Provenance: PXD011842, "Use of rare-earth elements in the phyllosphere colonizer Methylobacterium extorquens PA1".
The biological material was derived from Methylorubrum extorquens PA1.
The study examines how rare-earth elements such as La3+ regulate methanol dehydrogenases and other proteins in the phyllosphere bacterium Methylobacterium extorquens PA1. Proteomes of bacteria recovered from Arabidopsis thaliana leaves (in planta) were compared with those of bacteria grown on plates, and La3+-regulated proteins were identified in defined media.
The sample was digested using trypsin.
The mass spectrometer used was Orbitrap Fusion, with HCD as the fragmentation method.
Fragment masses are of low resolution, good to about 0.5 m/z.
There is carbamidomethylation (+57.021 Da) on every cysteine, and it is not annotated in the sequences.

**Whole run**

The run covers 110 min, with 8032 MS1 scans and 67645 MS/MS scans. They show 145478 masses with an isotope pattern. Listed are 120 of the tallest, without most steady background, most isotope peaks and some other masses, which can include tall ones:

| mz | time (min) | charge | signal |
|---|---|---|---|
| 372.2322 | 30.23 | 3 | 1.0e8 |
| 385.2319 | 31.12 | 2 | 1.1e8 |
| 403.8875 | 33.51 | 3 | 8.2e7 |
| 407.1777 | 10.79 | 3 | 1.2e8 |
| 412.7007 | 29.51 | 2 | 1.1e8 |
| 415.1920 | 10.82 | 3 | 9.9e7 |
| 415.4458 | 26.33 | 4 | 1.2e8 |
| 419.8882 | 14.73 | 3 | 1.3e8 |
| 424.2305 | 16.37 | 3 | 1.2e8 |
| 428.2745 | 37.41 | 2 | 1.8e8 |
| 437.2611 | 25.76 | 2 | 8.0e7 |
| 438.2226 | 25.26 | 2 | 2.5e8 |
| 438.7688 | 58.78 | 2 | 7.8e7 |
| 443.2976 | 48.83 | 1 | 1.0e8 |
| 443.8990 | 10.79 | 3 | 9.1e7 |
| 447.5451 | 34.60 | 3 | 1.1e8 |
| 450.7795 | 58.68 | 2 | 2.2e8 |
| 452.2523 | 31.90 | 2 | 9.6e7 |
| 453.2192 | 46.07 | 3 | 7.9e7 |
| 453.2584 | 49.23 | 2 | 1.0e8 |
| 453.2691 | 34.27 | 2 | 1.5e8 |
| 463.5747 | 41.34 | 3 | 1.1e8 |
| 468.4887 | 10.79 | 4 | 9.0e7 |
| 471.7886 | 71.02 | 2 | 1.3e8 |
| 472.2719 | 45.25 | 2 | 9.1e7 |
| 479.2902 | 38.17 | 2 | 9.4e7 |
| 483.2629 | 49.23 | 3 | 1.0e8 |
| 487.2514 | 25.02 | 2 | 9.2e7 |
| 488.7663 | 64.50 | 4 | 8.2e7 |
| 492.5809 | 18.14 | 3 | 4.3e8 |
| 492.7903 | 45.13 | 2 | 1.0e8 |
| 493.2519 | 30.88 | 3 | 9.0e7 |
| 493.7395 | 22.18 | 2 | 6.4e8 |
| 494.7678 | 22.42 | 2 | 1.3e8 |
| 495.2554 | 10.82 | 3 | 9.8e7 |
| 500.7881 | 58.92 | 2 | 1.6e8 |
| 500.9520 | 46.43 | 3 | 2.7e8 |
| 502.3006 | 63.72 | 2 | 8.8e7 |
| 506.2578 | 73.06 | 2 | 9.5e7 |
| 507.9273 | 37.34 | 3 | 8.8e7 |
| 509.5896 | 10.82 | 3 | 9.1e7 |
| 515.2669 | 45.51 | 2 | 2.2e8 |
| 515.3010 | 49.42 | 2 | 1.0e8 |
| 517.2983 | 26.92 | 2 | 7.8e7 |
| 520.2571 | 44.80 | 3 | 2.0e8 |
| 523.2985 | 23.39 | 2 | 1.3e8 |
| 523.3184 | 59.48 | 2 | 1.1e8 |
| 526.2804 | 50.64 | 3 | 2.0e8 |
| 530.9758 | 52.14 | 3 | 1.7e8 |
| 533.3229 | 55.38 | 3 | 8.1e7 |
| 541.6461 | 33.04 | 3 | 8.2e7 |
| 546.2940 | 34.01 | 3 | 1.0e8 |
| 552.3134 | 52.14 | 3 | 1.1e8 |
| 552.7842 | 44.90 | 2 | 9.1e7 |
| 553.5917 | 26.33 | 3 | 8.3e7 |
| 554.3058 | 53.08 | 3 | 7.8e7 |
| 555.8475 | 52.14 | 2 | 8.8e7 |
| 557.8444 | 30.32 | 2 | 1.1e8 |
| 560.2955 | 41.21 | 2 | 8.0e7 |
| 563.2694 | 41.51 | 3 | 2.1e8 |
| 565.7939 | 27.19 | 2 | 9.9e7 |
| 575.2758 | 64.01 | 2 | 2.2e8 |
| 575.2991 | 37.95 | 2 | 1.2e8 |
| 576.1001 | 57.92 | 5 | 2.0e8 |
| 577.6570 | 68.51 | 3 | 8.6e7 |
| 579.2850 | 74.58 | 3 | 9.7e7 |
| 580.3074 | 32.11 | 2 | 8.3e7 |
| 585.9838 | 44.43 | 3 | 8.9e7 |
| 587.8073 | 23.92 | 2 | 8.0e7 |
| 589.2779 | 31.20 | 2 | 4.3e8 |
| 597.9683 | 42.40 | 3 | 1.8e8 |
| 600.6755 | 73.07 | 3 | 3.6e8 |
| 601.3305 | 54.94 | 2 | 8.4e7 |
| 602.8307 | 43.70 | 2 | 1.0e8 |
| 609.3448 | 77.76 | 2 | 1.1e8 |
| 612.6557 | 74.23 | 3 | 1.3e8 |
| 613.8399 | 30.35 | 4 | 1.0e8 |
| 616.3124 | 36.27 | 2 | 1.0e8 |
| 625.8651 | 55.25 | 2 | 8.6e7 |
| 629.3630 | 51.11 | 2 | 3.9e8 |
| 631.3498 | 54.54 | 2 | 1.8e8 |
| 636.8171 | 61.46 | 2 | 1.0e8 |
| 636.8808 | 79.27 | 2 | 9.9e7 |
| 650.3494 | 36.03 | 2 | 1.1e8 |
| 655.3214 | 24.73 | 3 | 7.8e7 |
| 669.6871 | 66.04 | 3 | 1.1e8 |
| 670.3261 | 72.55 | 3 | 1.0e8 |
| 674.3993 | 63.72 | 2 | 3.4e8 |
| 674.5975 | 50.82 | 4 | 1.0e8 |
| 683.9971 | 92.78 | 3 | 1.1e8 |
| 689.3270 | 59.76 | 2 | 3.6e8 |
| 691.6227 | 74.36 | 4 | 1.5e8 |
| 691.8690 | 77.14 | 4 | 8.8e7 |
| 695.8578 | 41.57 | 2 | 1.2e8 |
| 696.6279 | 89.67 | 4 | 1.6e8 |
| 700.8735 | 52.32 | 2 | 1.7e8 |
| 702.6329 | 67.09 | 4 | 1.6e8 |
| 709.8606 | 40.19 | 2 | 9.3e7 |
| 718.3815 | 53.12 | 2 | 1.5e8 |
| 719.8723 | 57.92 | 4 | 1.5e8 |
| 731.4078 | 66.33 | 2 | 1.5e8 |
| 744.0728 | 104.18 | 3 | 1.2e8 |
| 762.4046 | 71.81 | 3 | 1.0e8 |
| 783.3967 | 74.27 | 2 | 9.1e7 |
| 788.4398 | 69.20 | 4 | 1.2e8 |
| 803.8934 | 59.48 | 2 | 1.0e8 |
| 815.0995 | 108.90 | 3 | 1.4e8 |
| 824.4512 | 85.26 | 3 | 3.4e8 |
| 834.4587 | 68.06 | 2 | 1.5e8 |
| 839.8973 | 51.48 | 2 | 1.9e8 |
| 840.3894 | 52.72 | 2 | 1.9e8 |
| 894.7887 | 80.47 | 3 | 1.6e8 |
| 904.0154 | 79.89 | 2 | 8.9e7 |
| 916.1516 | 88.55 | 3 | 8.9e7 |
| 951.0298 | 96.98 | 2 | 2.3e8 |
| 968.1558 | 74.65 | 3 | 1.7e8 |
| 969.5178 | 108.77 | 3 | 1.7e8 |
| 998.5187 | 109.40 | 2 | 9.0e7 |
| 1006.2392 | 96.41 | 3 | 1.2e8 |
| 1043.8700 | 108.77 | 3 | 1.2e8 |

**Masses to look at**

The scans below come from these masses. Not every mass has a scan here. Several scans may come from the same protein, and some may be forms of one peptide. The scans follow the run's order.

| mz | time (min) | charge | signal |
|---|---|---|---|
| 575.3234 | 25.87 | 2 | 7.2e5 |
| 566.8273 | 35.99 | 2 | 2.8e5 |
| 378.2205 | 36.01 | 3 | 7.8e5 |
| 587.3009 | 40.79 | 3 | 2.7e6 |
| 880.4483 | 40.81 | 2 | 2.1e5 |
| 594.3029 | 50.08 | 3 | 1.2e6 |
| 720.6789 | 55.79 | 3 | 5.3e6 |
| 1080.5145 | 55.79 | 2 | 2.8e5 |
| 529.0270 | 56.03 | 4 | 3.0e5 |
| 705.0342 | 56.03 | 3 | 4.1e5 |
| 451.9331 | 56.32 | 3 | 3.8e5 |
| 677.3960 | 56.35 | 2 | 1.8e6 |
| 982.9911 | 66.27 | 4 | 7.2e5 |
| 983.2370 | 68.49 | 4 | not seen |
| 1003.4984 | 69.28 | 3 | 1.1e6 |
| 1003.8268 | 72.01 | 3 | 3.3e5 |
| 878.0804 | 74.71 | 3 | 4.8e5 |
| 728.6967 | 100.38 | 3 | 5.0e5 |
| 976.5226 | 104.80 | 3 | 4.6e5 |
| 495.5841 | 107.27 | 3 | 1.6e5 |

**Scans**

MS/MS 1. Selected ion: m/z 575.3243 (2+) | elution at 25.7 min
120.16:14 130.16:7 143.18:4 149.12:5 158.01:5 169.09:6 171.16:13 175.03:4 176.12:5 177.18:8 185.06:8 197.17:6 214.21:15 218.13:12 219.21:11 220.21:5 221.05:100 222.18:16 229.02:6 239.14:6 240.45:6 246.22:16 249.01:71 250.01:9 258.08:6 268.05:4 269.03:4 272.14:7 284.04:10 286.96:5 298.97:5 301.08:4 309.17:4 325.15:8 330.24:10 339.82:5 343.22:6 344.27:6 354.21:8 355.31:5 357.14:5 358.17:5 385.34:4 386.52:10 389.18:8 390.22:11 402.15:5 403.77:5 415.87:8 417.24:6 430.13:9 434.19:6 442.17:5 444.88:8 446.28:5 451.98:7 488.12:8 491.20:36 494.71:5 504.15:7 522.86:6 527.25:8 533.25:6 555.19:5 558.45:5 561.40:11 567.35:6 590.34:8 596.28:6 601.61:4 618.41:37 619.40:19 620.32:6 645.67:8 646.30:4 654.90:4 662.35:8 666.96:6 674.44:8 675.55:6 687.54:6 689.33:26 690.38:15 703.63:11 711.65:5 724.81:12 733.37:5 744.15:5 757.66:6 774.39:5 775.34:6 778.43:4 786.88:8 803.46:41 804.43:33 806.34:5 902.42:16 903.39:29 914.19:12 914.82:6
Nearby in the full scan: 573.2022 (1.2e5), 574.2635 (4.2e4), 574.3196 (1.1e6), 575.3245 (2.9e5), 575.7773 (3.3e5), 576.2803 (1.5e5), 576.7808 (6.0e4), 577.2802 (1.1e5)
Call: no peptide assigned

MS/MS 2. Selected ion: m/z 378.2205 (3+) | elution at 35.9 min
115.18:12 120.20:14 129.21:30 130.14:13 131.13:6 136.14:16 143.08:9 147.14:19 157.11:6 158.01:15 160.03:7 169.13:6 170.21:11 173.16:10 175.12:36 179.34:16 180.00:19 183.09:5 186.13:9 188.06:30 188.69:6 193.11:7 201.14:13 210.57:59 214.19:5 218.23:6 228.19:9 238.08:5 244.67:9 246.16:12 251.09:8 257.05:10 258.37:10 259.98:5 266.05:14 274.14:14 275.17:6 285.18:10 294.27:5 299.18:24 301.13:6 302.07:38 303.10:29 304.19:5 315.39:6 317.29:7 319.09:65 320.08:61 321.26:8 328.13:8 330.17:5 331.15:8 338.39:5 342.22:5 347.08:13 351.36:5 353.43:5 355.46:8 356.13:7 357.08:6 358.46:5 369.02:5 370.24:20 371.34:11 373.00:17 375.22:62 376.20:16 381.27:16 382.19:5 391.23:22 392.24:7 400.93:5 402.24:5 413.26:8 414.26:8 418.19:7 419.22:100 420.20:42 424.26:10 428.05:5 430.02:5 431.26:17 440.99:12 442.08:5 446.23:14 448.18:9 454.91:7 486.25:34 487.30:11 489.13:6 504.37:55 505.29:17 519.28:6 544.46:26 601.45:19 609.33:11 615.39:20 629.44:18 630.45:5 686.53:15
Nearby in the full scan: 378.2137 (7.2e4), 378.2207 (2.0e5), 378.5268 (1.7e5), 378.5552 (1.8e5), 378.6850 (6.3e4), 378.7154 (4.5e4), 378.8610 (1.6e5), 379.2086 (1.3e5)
Call: YRVPLETVR - confident, 99%
From: DNA-binding protein, putative transcriptional regulator (KEC54_09040, A0A2N9AUM7, Methylorubrum extorquens)
Identified fragments:
175.12 → y1
274.14 → y2
375.22 → y3
504.37 → y4
419.22 → b3
210.57 → b3²⁺
629.44 → b5
157.11 → y1-H2O
402.24 → b3-NH3
391.23 → a3
376.20 → y3 iso1
505.29 → y4 iso1
630.45 → b5 iso1

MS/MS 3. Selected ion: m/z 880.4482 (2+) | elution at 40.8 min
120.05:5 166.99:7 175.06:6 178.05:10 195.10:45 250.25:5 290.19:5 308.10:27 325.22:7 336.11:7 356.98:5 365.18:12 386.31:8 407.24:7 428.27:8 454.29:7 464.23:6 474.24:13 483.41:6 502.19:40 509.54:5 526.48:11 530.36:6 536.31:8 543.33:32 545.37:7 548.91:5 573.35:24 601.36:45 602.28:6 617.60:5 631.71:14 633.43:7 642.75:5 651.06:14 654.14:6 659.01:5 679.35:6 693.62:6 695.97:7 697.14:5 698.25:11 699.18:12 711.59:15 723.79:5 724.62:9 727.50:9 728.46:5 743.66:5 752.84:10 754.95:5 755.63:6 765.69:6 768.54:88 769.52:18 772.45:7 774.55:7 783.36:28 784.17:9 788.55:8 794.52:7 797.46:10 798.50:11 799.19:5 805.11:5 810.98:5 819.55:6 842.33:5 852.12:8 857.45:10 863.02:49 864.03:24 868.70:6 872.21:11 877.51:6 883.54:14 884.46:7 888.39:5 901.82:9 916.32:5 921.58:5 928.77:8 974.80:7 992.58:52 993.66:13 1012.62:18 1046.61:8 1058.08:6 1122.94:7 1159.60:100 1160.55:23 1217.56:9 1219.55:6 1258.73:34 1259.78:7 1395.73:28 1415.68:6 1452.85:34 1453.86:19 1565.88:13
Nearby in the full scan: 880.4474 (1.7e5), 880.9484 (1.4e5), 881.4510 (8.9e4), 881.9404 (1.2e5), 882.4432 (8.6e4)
Call: GHLGHVFEDGPAPTGLR - confident, 99%
From: peptide-methionine (R)-S-oxide reductase (Mchl_0833, B7L0M8, Methylorubrum extorquens)
Identified fragments:
175.06 → y1
543.33 → y5
711.59 → y7
768.54 → y8
883.54 → y9
1012.62 → y10
1159.60 → y11
1258.73 → y12
1395.73 → y13
1452.85 → y14
1565.88 → y15
783.36 → y15²⁺
852.12 → y16²⁺
195.10 → b2
308.10 → b3
365.18 → b4
502.19 → b5
601.36 → b6
877.51 → b8
992.58 → b9
1217.56 → b12
1415.68 → b14
428.27 → y4-H2O
526.48 → y5-NH3
290.19 → b3-H2O
474.24 → a5
573.35 → a6
120.05 → imm. F
602.28 → b6 iso1
769.52 → y8 iso1
884.46 → y9 iso1
993.66 → b9 iso1
1160.55 → y11 iso1
1259.78 → y12 iso1
1453.86 → y14 iso1

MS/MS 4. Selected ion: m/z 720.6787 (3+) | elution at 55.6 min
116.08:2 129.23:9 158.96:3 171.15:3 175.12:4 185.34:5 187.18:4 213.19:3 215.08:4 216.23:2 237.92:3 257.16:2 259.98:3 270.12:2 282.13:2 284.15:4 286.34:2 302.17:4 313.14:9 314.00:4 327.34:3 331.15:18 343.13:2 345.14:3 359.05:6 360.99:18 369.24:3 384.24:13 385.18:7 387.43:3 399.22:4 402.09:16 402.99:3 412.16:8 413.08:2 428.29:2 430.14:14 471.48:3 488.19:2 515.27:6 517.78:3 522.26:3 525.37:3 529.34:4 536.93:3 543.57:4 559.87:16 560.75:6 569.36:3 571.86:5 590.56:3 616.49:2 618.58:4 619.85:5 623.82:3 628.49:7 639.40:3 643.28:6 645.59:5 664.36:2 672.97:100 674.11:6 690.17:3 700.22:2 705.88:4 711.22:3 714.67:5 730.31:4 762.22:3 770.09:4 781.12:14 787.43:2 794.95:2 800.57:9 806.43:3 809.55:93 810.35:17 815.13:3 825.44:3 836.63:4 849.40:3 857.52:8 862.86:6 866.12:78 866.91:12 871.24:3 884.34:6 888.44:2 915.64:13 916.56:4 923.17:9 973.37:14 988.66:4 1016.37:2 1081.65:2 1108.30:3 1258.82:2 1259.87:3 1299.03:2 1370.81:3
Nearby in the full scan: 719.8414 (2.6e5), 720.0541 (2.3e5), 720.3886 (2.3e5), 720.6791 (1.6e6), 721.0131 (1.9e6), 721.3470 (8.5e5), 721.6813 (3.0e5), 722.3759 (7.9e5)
Call: AGSDVIGTDPEIRTEEEWR - confident, 99%
From: peptide-methionine (R)-S-oxide reductase (Mchl_0833, B7L0M8, Methylorubrum extorquens)
Identified fragments:
175.12 → y1
360.99 → y2
849.40 → y6
559.87 → y8²⁺
672.97 → y10²⁺
781.12 → y12²⁺
809.55 → y13²⁺
866.12 → y14²⁺
915.64 → y15²⁺
973.37 → y16²⁺
129.23 → b2
331.15 → b4
430.14 → b5
800.57 → y13-H2O²⁺
313.14 → b4-H2O
412.16 → b5-H2O
402.09 → a5
158.96 → imm. W
413.08 → b5-H2O iso1

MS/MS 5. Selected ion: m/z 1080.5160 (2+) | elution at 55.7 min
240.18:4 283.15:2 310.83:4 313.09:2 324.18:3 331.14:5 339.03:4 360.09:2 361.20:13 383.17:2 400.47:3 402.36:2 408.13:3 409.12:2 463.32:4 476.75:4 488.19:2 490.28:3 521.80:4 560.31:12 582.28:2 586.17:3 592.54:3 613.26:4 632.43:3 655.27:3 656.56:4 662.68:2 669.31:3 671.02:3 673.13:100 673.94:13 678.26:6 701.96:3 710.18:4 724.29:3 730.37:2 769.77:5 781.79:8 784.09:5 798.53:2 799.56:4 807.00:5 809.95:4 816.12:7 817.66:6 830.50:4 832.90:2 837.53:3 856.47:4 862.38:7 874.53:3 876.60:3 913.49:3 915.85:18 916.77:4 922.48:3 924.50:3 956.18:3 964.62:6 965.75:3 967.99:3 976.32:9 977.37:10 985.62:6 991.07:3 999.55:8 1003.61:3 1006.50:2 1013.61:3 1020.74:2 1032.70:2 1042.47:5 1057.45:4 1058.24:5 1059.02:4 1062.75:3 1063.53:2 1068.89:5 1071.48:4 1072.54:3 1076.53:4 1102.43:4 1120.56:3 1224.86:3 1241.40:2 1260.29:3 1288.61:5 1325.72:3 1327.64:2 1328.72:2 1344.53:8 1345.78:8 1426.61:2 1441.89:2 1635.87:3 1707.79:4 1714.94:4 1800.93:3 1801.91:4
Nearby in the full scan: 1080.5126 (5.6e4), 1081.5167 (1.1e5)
The same neutral mass as scan 4, at another charge and at about the same time. Shared peaks include that scan's b4, y2, y10²⁺ and y15²⁺.
Call: AGSDVIGTDPEIRTEEEWR - fairly confident, 90%
From: peptide-methionine (R)-S-oxide reductase (Mchl_0833, B7L0M8, Methylorubrum extorquens)
Identified fragments:
361.20 → y2
490.28 → y3
673.13 → y10²⁺
915.85 → y15²⁺
331.14 → b4
913.49 → b10
1042.47 → b11
1327.64 → y10-NH3
313.09 → b4-H2O
582.28 → b7-H2O
1328.72 → y10-NH3 iso1

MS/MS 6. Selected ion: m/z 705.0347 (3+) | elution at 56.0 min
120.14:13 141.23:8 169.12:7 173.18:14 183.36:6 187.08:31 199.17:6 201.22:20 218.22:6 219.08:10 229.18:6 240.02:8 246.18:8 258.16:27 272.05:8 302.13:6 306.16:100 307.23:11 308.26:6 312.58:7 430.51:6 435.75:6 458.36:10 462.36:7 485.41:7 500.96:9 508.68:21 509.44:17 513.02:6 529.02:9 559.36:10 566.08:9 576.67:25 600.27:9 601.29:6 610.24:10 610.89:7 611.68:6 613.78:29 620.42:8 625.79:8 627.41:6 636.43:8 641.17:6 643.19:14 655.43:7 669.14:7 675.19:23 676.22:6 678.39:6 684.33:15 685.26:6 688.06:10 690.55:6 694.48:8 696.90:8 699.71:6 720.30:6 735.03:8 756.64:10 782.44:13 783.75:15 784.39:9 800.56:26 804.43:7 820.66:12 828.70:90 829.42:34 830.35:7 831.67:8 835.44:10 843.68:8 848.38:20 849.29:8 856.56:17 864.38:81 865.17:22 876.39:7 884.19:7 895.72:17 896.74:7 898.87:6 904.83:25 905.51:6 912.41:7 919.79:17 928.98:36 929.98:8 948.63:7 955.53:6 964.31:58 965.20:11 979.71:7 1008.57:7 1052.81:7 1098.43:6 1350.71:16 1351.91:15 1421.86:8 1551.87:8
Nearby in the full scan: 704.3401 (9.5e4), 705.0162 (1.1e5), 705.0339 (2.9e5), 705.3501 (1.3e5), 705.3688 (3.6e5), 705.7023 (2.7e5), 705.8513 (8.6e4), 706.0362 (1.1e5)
Call: GEAEAGSYVLHRPLVIDMR - confident, 99%
From: DNA-binding protein, putative transcriptional regulator (KEC54_09040, A0A2N9AUM7, Methylorubrum extorquens)
Identified fragments:
306.16 → y2
843.68 → y7
675.19 → y11²⁺
756.64 → y12²⁺
828.70 → y14²⁺
576.67 → y15³⁺
928.98 → y16²⁺
964.31 → y17²⁺
643.19 → y17³⁺
187.08 → b2
258.16 → b3
458.36 → b5
684.33 → b13²⁺
904.83 → b17²⁺
169.12 → b2-H2O
240.02 → b3-H2O
895.72 → b17-H2O²⁺
864.38 → b9 or y15²⁺

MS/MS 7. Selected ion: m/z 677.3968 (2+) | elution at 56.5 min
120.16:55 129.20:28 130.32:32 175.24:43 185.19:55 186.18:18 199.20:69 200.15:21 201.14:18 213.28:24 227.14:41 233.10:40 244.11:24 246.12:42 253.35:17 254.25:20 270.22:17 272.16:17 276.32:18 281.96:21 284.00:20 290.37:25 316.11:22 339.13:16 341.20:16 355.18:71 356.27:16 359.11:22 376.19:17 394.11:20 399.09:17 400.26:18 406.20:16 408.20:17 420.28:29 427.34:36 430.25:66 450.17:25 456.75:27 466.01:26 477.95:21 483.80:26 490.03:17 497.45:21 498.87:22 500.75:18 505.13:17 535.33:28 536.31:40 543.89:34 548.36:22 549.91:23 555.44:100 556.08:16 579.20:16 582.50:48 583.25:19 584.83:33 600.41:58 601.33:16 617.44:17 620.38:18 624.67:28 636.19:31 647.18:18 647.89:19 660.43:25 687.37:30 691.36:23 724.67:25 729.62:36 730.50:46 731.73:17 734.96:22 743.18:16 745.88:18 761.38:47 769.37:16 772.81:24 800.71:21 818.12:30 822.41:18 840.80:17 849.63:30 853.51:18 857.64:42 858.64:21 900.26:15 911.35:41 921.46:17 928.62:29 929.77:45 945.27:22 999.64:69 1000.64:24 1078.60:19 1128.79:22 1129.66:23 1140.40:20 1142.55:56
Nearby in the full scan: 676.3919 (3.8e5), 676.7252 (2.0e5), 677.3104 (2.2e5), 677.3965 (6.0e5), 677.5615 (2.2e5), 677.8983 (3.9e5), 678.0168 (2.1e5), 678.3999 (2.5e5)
Call: LIQAAQEAVAIAR - confident, 99%
From: DNA-binding protein, putative transcriptional regulator (KEC54_09040, A0A2N9AUM7, Methylorubrum extorquens)
Identified fragments:
175.24 → y1
246.12 → y2
359.11 → y3
430.25 → y4
600.41 → y6
729.62 → y7
857.64 → y8
928.62 → y9
999.64 → y10
227.14 → b2
355.18 → b3
497.45 → b5
341.20 → y3-H2O
408.20 → b4-H2O
199.20 → a2
356.27 → b3 iso1
601.33 → y6 iso1
858.64 → y8 iso1
1000.64 → y10 iso1

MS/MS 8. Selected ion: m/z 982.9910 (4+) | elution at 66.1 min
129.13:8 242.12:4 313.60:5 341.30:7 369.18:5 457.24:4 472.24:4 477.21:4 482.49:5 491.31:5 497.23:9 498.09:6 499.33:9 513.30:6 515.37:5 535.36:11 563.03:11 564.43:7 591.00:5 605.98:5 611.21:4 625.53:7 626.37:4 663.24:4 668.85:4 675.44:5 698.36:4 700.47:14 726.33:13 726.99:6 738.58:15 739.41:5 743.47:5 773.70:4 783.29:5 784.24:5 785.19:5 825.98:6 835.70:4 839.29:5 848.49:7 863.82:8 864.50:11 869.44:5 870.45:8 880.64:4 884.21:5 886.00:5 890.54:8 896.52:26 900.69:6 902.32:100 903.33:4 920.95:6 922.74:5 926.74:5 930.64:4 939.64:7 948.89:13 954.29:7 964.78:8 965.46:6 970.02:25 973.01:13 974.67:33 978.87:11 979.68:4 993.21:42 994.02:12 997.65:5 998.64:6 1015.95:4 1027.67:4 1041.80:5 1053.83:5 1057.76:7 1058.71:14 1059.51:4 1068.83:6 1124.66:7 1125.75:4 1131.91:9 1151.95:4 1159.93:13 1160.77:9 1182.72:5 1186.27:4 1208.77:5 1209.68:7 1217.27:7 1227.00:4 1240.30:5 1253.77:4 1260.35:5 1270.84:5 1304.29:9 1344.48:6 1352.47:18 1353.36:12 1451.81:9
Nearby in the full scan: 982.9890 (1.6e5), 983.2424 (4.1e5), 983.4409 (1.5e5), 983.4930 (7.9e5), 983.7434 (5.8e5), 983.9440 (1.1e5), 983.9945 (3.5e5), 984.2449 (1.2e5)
Call: KLVGVQIMQAGTPSSNGFEGSLYNPNDGKTYSGSVTPK - confident, 99%
From: DUF2147 domain-containing protein (KEC54_13420, A0AAX3WLX7, Methylorubrum extorquens)
Identified fragments:
1124.66 → y11
726.33 → y14²⁺
864.50 → y16²⁺
993.21 → y19²⁺
1159.93 → y22²⁺
1352.47 → y26²⁺
242.12 → b2
341.30 → b3
497.23 → b5
738.58 → b7
869.44 → b8
499.33 → b9²⁺
973.01 → b19²⁺
129.13 → y1-H2O
513.30 → y5-H2O
563.03 → y11²⁺ or b11²⁺
739.41 → b7 iso1

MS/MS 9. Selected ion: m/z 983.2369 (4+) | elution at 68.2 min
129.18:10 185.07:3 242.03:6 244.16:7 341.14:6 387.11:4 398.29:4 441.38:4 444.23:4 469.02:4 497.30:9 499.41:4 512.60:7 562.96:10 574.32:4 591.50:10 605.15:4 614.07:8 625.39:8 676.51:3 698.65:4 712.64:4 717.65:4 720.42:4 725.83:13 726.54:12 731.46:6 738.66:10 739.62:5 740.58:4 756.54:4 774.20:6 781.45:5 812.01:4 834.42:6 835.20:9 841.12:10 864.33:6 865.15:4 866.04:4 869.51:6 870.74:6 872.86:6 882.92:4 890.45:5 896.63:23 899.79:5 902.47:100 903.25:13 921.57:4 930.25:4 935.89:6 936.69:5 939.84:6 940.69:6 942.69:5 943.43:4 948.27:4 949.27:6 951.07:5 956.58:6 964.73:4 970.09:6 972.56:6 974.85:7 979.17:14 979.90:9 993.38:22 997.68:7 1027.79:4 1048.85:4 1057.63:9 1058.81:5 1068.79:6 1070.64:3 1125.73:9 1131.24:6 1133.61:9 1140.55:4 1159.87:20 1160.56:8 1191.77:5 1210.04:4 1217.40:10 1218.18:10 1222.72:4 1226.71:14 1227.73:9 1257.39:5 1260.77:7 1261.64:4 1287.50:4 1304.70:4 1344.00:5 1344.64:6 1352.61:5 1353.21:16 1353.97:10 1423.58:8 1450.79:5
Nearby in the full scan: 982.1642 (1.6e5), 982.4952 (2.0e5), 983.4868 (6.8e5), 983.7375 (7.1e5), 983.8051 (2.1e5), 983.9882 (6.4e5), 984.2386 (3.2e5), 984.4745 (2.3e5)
Compared with scan 8, this peptide measures about 0.98 Da heavier. The peaks in common include scan 8's b5, b7, b8, y14²⁺ and y22²⁺.
Call: KLVGVQIMQAGTPSSN(deam)GFEGSLYNPNDGKTYSGSVTPK - leaning, 70%; or KLVGVQIMQAGTPSSNGFEGSLYN(deam)PNDGKTYSGSVTPK - doubtful, 10%
From: DUF2147 domain-containing protein (KEC54_13420, A0AAX3WLX7, Methylorubrum extorquens), if the peptide is right
Identified fragments (best match):
244.16 → y2
444.23 → y4
562.96 → y11²⁺
1450.79 → y14
725.83 → y14²⁺
1057.63 → y20²⁺
1131.24 → y21²⁺
1159.87 → y22²⁺
1217.40 → y23²⁺
1260.77 → y24²⁺
841.12 → y24³⁺
902.47 → y26³⁺
398.29 → b4
497.30 → b5
625.39 → b6
738.66 → b7
869.51 → b8
997.68 → b9
1068.79 → b10
1125.73 → b11
1226.71 → b12
614.07 → b12²⁺
129.18 → y1-H2O
993.38 → y19²⁺ or b20-H2O²⁺
979.17 → precursor-H2O⁴⁺
739.62 → b7 iso1
1227.73 → b12 iso1

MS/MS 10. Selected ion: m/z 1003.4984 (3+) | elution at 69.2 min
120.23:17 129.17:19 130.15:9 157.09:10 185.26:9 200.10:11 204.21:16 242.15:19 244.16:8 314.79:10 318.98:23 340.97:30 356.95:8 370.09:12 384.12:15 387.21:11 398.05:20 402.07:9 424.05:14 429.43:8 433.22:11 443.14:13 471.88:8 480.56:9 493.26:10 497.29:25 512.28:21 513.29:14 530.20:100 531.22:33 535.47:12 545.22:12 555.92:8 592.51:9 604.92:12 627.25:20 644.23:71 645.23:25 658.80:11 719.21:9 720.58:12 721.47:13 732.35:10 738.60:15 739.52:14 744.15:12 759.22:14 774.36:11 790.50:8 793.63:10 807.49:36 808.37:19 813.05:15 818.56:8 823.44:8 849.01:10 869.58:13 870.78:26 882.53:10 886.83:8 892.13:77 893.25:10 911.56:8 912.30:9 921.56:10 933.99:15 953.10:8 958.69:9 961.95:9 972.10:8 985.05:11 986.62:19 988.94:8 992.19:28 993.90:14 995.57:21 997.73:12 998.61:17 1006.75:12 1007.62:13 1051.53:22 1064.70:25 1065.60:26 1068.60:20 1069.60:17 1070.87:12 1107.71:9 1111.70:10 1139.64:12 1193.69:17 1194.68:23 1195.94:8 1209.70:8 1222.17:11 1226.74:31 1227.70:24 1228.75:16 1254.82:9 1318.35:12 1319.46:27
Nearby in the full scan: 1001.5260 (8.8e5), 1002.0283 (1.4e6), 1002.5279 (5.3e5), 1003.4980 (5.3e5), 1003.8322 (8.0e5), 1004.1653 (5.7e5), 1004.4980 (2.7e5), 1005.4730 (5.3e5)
Against scan 8, this peptide measures about 920.46 Da lighter. Recurring here: that scan's b2, b5 and b8. Shifted by that mass, divided by the ion's charge: scan 8's y11 to 204.21 (y2 here), y26²⁺ to 892.13 (y17²⁺ here).
Call: KLVGVQIMQAGTPSSNGFEGSLYNPNDGK - confident, 99%
From: DUF2147 domain-containing protein (KEC54_13420, A0AAX3WLX7, Methylorubrum extorquens)
Identified fragments:
204.21 → y2
318.98 → y3
433.22 → y4
530.20 → y5
644.23 → y6
807.49 → y7
1007.62 → y9
1193.69 → y11
892.13 → y17²⁺
1006.75 → y20²⁺
242.15 → b2
497.29 → b5
869.58 → b8
1068.60 → b10
1226.74 → b12
627.25 → y6-NH3
1051.53 → b10-NH3
120.23 → imm. F
531.22 → y5 iso1
645.23 → y6 iso1
808.37 → y7 iso1
1227.70 → b12 iso1

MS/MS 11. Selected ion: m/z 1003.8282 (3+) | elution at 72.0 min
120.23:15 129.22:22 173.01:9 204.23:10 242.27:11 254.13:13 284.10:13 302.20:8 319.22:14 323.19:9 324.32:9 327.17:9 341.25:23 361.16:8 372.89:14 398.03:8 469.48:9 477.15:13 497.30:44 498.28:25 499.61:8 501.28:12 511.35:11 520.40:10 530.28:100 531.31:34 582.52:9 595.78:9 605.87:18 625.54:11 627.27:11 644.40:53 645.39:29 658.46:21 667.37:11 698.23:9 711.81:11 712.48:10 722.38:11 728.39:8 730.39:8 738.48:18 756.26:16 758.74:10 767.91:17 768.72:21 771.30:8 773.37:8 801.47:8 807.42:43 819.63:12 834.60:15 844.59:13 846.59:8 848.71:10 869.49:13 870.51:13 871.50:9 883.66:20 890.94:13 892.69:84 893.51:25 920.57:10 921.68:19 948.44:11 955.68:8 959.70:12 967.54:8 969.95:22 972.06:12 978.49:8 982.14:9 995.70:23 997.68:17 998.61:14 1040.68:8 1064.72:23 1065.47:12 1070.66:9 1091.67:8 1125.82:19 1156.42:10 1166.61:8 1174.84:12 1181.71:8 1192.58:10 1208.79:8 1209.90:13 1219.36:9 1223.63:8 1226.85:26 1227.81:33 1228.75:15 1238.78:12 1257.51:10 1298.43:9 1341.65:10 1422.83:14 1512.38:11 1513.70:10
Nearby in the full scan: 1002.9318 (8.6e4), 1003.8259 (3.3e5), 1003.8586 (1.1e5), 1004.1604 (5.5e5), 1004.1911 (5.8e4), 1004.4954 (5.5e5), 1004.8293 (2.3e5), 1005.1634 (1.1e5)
Against scan 10, this peptide measures about 0.99 Da heavier. Recurring here: scan 10's b5, b8, b12, y2, y3, y5, y6 and y7.
Call: KLVGVQIMQAGTPSSN(deam)GFEGSLYNPNDGK - tentative, 50%
From: DUF2147 domain-containing protein (KEC54_13420, A0AAX3WLX7, Methylorubrum extorquens), if the peptide is right
Identified fragments:
204.23 → y2
319.22 → y3
530.28 → y5
644.40 → y6
807.42 → y7
920.57 → y8
1064.72 → y10
892.69 → y17²⁺
1257.51 → y24²⁺
242.27 → b2
341.25 → b3
497.30 → b5
625.54 → b6
738.48 → b7
869.49 → b8
997.68 → b9
499.61 → b9²⁺
1125.82 → b11
1226.85 → b12
129.22 → y1-H2O
302.20 → y3-NH3
324.32 → b3-NH3
1208.79 → b12-H2O
120.23 → imm. F
531.31 → y5 iso1
645.39 → y6 iso1

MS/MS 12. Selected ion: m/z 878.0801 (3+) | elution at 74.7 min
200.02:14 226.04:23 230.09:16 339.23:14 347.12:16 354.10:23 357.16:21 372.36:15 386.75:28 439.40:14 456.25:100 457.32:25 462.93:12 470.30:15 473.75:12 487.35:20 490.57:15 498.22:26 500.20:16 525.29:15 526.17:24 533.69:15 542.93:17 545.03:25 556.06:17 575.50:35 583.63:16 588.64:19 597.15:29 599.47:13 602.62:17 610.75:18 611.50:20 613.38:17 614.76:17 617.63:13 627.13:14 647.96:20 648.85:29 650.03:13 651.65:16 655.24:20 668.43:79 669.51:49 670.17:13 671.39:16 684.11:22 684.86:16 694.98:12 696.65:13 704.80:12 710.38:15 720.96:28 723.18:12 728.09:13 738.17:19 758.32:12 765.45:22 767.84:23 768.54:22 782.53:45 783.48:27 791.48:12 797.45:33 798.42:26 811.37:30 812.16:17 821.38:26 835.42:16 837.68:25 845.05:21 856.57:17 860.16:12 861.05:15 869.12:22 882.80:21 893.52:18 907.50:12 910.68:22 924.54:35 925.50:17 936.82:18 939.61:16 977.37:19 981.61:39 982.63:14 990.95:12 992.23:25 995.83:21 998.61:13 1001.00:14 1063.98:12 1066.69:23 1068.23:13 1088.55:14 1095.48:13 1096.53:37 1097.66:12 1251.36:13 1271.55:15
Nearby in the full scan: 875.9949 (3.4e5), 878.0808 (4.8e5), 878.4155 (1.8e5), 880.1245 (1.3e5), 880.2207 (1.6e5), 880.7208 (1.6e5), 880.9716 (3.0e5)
Call: CGGGYCGVIAATAGAGLDAQNPDPALR - fairly confident, 90%
From: DUF2147 domain-containing protein (KEC54_13420, A0AAX3WLX7, Methylorubrum extorquens)
Identified fragments:
456.25 → y4
668.43 → y6
782.53 → y7
910.68 → y8
981.61 → y9
1096.53 → y10
655.24 → b6
811.37 → b8
924.54 → b9
684.11 → b15²⁺
457.32 → y4 iso1
783.48 → y7 iso1
925.50 → b9 iso1
982.63 → y9 iso1
1097.66 → y10 iso1

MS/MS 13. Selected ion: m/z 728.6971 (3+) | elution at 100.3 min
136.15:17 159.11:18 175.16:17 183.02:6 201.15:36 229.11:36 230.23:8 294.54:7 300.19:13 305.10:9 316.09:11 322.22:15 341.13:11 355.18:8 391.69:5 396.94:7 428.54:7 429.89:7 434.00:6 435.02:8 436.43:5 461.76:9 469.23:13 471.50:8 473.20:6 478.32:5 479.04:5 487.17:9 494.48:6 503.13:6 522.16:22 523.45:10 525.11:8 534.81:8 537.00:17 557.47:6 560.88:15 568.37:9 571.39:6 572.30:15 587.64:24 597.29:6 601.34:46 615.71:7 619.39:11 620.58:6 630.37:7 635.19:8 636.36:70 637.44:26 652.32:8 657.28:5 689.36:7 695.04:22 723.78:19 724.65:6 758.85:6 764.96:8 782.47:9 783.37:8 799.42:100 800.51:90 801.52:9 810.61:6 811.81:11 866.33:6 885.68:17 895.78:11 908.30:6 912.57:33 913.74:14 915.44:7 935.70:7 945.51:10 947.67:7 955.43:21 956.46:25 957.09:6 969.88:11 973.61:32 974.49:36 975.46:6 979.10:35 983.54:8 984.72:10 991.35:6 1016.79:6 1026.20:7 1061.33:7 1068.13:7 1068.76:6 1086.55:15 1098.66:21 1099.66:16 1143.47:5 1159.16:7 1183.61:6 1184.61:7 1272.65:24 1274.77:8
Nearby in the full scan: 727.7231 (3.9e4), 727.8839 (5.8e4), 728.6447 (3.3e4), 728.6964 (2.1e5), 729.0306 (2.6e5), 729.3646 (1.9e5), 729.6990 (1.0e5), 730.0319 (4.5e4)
Call: EVWERDSAIDALYNSLFR - confident, 99%
From: Phosphate-specific transport system accessory protein PhoU (Mchl_5184, B7KVL1, Methylorubrum extorquens)
Identified fragments:
175.16 → y1
322.22 → y2
636.36 → y5
799.42 → y6
912.57 → y7
983.54 → y8
1098.66 → y9
885.68 → y15²⁺
229.11 → b2
973.61 → b8
487.17 → b8²⁺
1086.55 → b9
601.34 → b10²⁺
1272.65 → b11
619.39 → y5-NH3
782.47 → y6-NH3
955.43 → b8-H2O
956.46 → b8-NH3
534.81 → b9-H2O²⁺
1183.61 → b10-H2O
201.15 → a2
945.51 → a8
136.15 → imm. Y
159.11 → imm. W
637.44 → y5 iso1
913.74 → y7 iso1
1099.66 → y9 iso1

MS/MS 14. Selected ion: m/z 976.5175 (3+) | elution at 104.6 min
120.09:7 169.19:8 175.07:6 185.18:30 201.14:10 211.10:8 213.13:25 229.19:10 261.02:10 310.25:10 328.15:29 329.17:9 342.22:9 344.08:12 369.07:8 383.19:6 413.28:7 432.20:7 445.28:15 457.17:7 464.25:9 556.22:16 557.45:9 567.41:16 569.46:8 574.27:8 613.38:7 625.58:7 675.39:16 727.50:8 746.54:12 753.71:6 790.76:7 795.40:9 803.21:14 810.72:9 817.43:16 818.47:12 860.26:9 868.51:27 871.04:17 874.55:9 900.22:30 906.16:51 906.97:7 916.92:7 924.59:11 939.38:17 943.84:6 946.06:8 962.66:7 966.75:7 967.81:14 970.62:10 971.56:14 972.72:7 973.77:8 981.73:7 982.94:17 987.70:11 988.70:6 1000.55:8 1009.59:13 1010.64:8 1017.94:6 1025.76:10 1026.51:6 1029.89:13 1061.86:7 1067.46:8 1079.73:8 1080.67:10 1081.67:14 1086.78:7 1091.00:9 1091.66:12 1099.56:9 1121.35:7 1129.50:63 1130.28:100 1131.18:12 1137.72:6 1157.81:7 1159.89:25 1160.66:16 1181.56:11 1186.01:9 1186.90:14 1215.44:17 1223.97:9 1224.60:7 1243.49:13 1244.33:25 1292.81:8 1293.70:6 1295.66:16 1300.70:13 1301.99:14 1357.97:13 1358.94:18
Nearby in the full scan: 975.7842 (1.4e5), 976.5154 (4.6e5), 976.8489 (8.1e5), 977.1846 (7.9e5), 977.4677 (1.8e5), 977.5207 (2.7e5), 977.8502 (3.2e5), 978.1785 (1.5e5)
Call: IVLGVQHMSDLVQEQLKDVLDAYASR - confident, 99%
From: Phosphate-specific transport system accessory protein PhoU (Mchl_5184, B7KVL1, Methylorubrum extorquens)
Identified fragments:
175.07 → y1
567.41 → y5
795.40 → y7
1009.59 → y9
1137.72 → y10
569.46 → y10²⁺
924.59 → y16²⁺
1025.76 → y18²⁺
1091.00 → y19²⁺
1159.89 → y20²⁺
1223.97 → y21²⁺
1301.99 → y23²⁺
906.16 → y24³⁺
213.13 → b2
383.19 → b4
1080.67 → b10
1067.46 → b19²⁺
1181.56 → b21²⁺
464.25 → b5-H2O
185.18 → a2
970.62 → precursor-H2O³⁺
1010.64 → y9 iso1

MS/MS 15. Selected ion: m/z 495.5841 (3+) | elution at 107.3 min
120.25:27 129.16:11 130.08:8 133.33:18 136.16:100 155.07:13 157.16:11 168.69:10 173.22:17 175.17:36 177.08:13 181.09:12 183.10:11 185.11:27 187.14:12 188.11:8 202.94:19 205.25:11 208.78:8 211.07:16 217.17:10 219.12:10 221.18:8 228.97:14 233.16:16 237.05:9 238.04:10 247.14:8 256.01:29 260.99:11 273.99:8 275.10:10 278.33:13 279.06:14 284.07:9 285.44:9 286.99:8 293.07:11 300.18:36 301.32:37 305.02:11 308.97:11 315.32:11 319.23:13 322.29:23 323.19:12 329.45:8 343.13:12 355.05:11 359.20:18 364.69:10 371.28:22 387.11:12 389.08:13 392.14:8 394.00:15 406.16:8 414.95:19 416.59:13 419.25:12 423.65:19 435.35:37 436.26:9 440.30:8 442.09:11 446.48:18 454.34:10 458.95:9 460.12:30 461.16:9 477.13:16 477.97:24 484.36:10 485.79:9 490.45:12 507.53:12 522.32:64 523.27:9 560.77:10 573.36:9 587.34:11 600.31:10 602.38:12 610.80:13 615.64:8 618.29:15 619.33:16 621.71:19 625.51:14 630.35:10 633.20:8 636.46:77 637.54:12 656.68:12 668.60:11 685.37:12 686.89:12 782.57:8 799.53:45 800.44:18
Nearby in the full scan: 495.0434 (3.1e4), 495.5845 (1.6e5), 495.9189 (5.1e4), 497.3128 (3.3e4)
Against scan 13, the neutral mass is about 699.34 Da lighter. Shared peaks include scan 13's y1, y2, y5 and y6. Shifted by that mass: scan 13's b8 to 273.99 (b3 here), b11 to 573.36 (b6 here).
Call: DSAIDALYNSLFR - confident, 99%
From: Phosphate-specific transport system accessory protein PhoU (Mchl_5184, B7KVL1, Methylorubrum extorquens)
Identified fragments:
175.17 → y1
322.29 → y2
435.35 → y3
522.32 → y4
636.46 → y5
799.53 → y6
273.99 → b3
573.36 → b6
157.16 → y1-H2O
782.57 → y6-NH3
185.11 → b2-H2O
120.25 → imm. F
136.16 → imm. Y
436.26 → y3 iso1
523.27 → y4 iso1
637.54 → y5 iso1
800.44 → y6 iso1

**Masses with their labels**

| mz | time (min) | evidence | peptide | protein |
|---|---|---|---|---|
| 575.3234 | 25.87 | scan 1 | unassigned | - |
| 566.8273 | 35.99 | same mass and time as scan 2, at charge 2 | YRVPLETVR | DNA-binding protein, putative transcriptional regulator (A0A2N9AUM7) |
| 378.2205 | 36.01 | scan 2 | YRVPLETVR | DNA-binding protein, putative transcriptional regulator (A0A2N9AUM7) |
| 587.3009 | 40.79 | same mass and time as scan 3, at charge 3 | GHLGHVFEDGPAPTGLR | peptide-methionine (R)-S-oxide reductase (B7L0M8) |
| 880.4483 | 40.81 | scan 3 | GHLGHVFEDGPAPTGLR | peptide-methionine (R)-S-oxide reductase (B7L0M8) |
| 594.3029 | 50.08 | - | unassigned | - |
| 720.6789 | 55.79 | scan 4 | AGSDVIGTDPEIRTEEEWR | peptide-methionine (R)-S-oxide reductase (B7L0M8) |
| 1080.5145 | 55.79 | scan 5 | AGSDVIGTDPEIRTEEEWR | peptide-methionine (R)-S-oxide reductase (B7L0M8) |
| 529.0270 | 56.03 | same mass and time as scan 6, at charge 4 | GEAEAGSYVLHRPLVIDMR | DNA-binding protein, putative transcriptional regulator (A0A2N9AUM7) |
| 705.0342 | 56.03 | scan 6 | GEAEAGSYVLHRPLVIDMR | DNA-binding protein, putative transcriptional regulator (A0A2N9AUM7) |
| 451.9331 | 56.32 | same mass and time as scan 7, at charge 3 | LIQAAQEAVAIAR | DNA-binding protein, putative transcriptional regulator (A0A2N9AUM7) |
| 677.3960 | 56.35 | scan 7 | LIQAAQEAVAIAR | DNA-binding protein, putative transcriptional regulator (A0A2N9AUM7) |
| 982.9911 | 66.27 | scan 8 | KLVGVQIMQAGTPSSNGFEGSLYNPNDGKTYSGSVTPK | DUF2147 domain-containing protein (A0AAX3WLX7) |
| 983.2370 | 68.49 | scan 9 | KLVGVQIMQAGTPSSN(deam)GFEGSLYNPNDGKTYSGSVTPK (uncertain) | DUF2147 domain-containing protein (A0AAX3WLX7), if the peptide is right |
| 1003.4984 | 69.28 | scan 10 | KLVGVQIMQAGTPSSNGFEGSLYNPNDGK | DUF2147 domain-containing protein (A0AAX3WLX7) |
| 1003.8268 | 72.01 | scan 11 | KLVGVQIMQAGTPSSN(deam)GFEGSLYNPNDGK (uncertain) | DUF2147 domain-containing protein (A0AAX3WLX7), if the peptide is right |
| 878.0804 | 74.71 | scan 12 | CGGGYCGVIAATAGAGLDAQNPDPALR | DUF2147 domain-containing protein (A0AAX3WLX7) |
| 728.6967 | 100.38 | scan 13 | EVWERDSAIDALYNSLFR | Phosphate-specific transport system accessory protein PhoU (B7KVL1) |
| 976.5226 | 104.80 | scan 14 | IVLGVQHMSDLVQEQLKDVLDAYASR | Phosphate-specific transport system accessory protein PhoU (B7KVL1) |
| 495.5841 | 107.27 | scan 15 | DSAIDALYNSLFR | Phosphate-specific transport system accessory protein PhoU (B7KVL1) |

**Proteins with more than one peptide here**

- Scans 2, 6 and 7: 3 peptides of DNA-binding protein, putative transcriptional regulator (KEC54_09040, A0A2N9AUM7, Methylorubrum extorquens). These scans cover residues 8-39 and 56-64 of its 98 residues.
- Scans 3, 4 and 5: 2 peptides of peptide-methionine (R)-S-oxide reductase (Mchl_0833, B7L0M8, Methylorubrum extorquens). These scans cover residues 2-20 and 108-124 of its 138 residues.
- Scans 8, 10 and 12: 3 peptides of DUF2147 domain-containing protein (KEC54_13420, A0AAX3WLX7, Methylorubrum extorquens). These scans cover residues 56-82 and 85-122 of its 147 residues. Scans 9 and 11 may belong here too.
- Scans 13, 14 and 15: 3 peptides of Phosphate-specific transport system accessory protein PhoU (Mchl_5184, B7KVL1, Methylorubrum extorquens). These scans cover residues 120-145 and 152-169 of its 237 residues.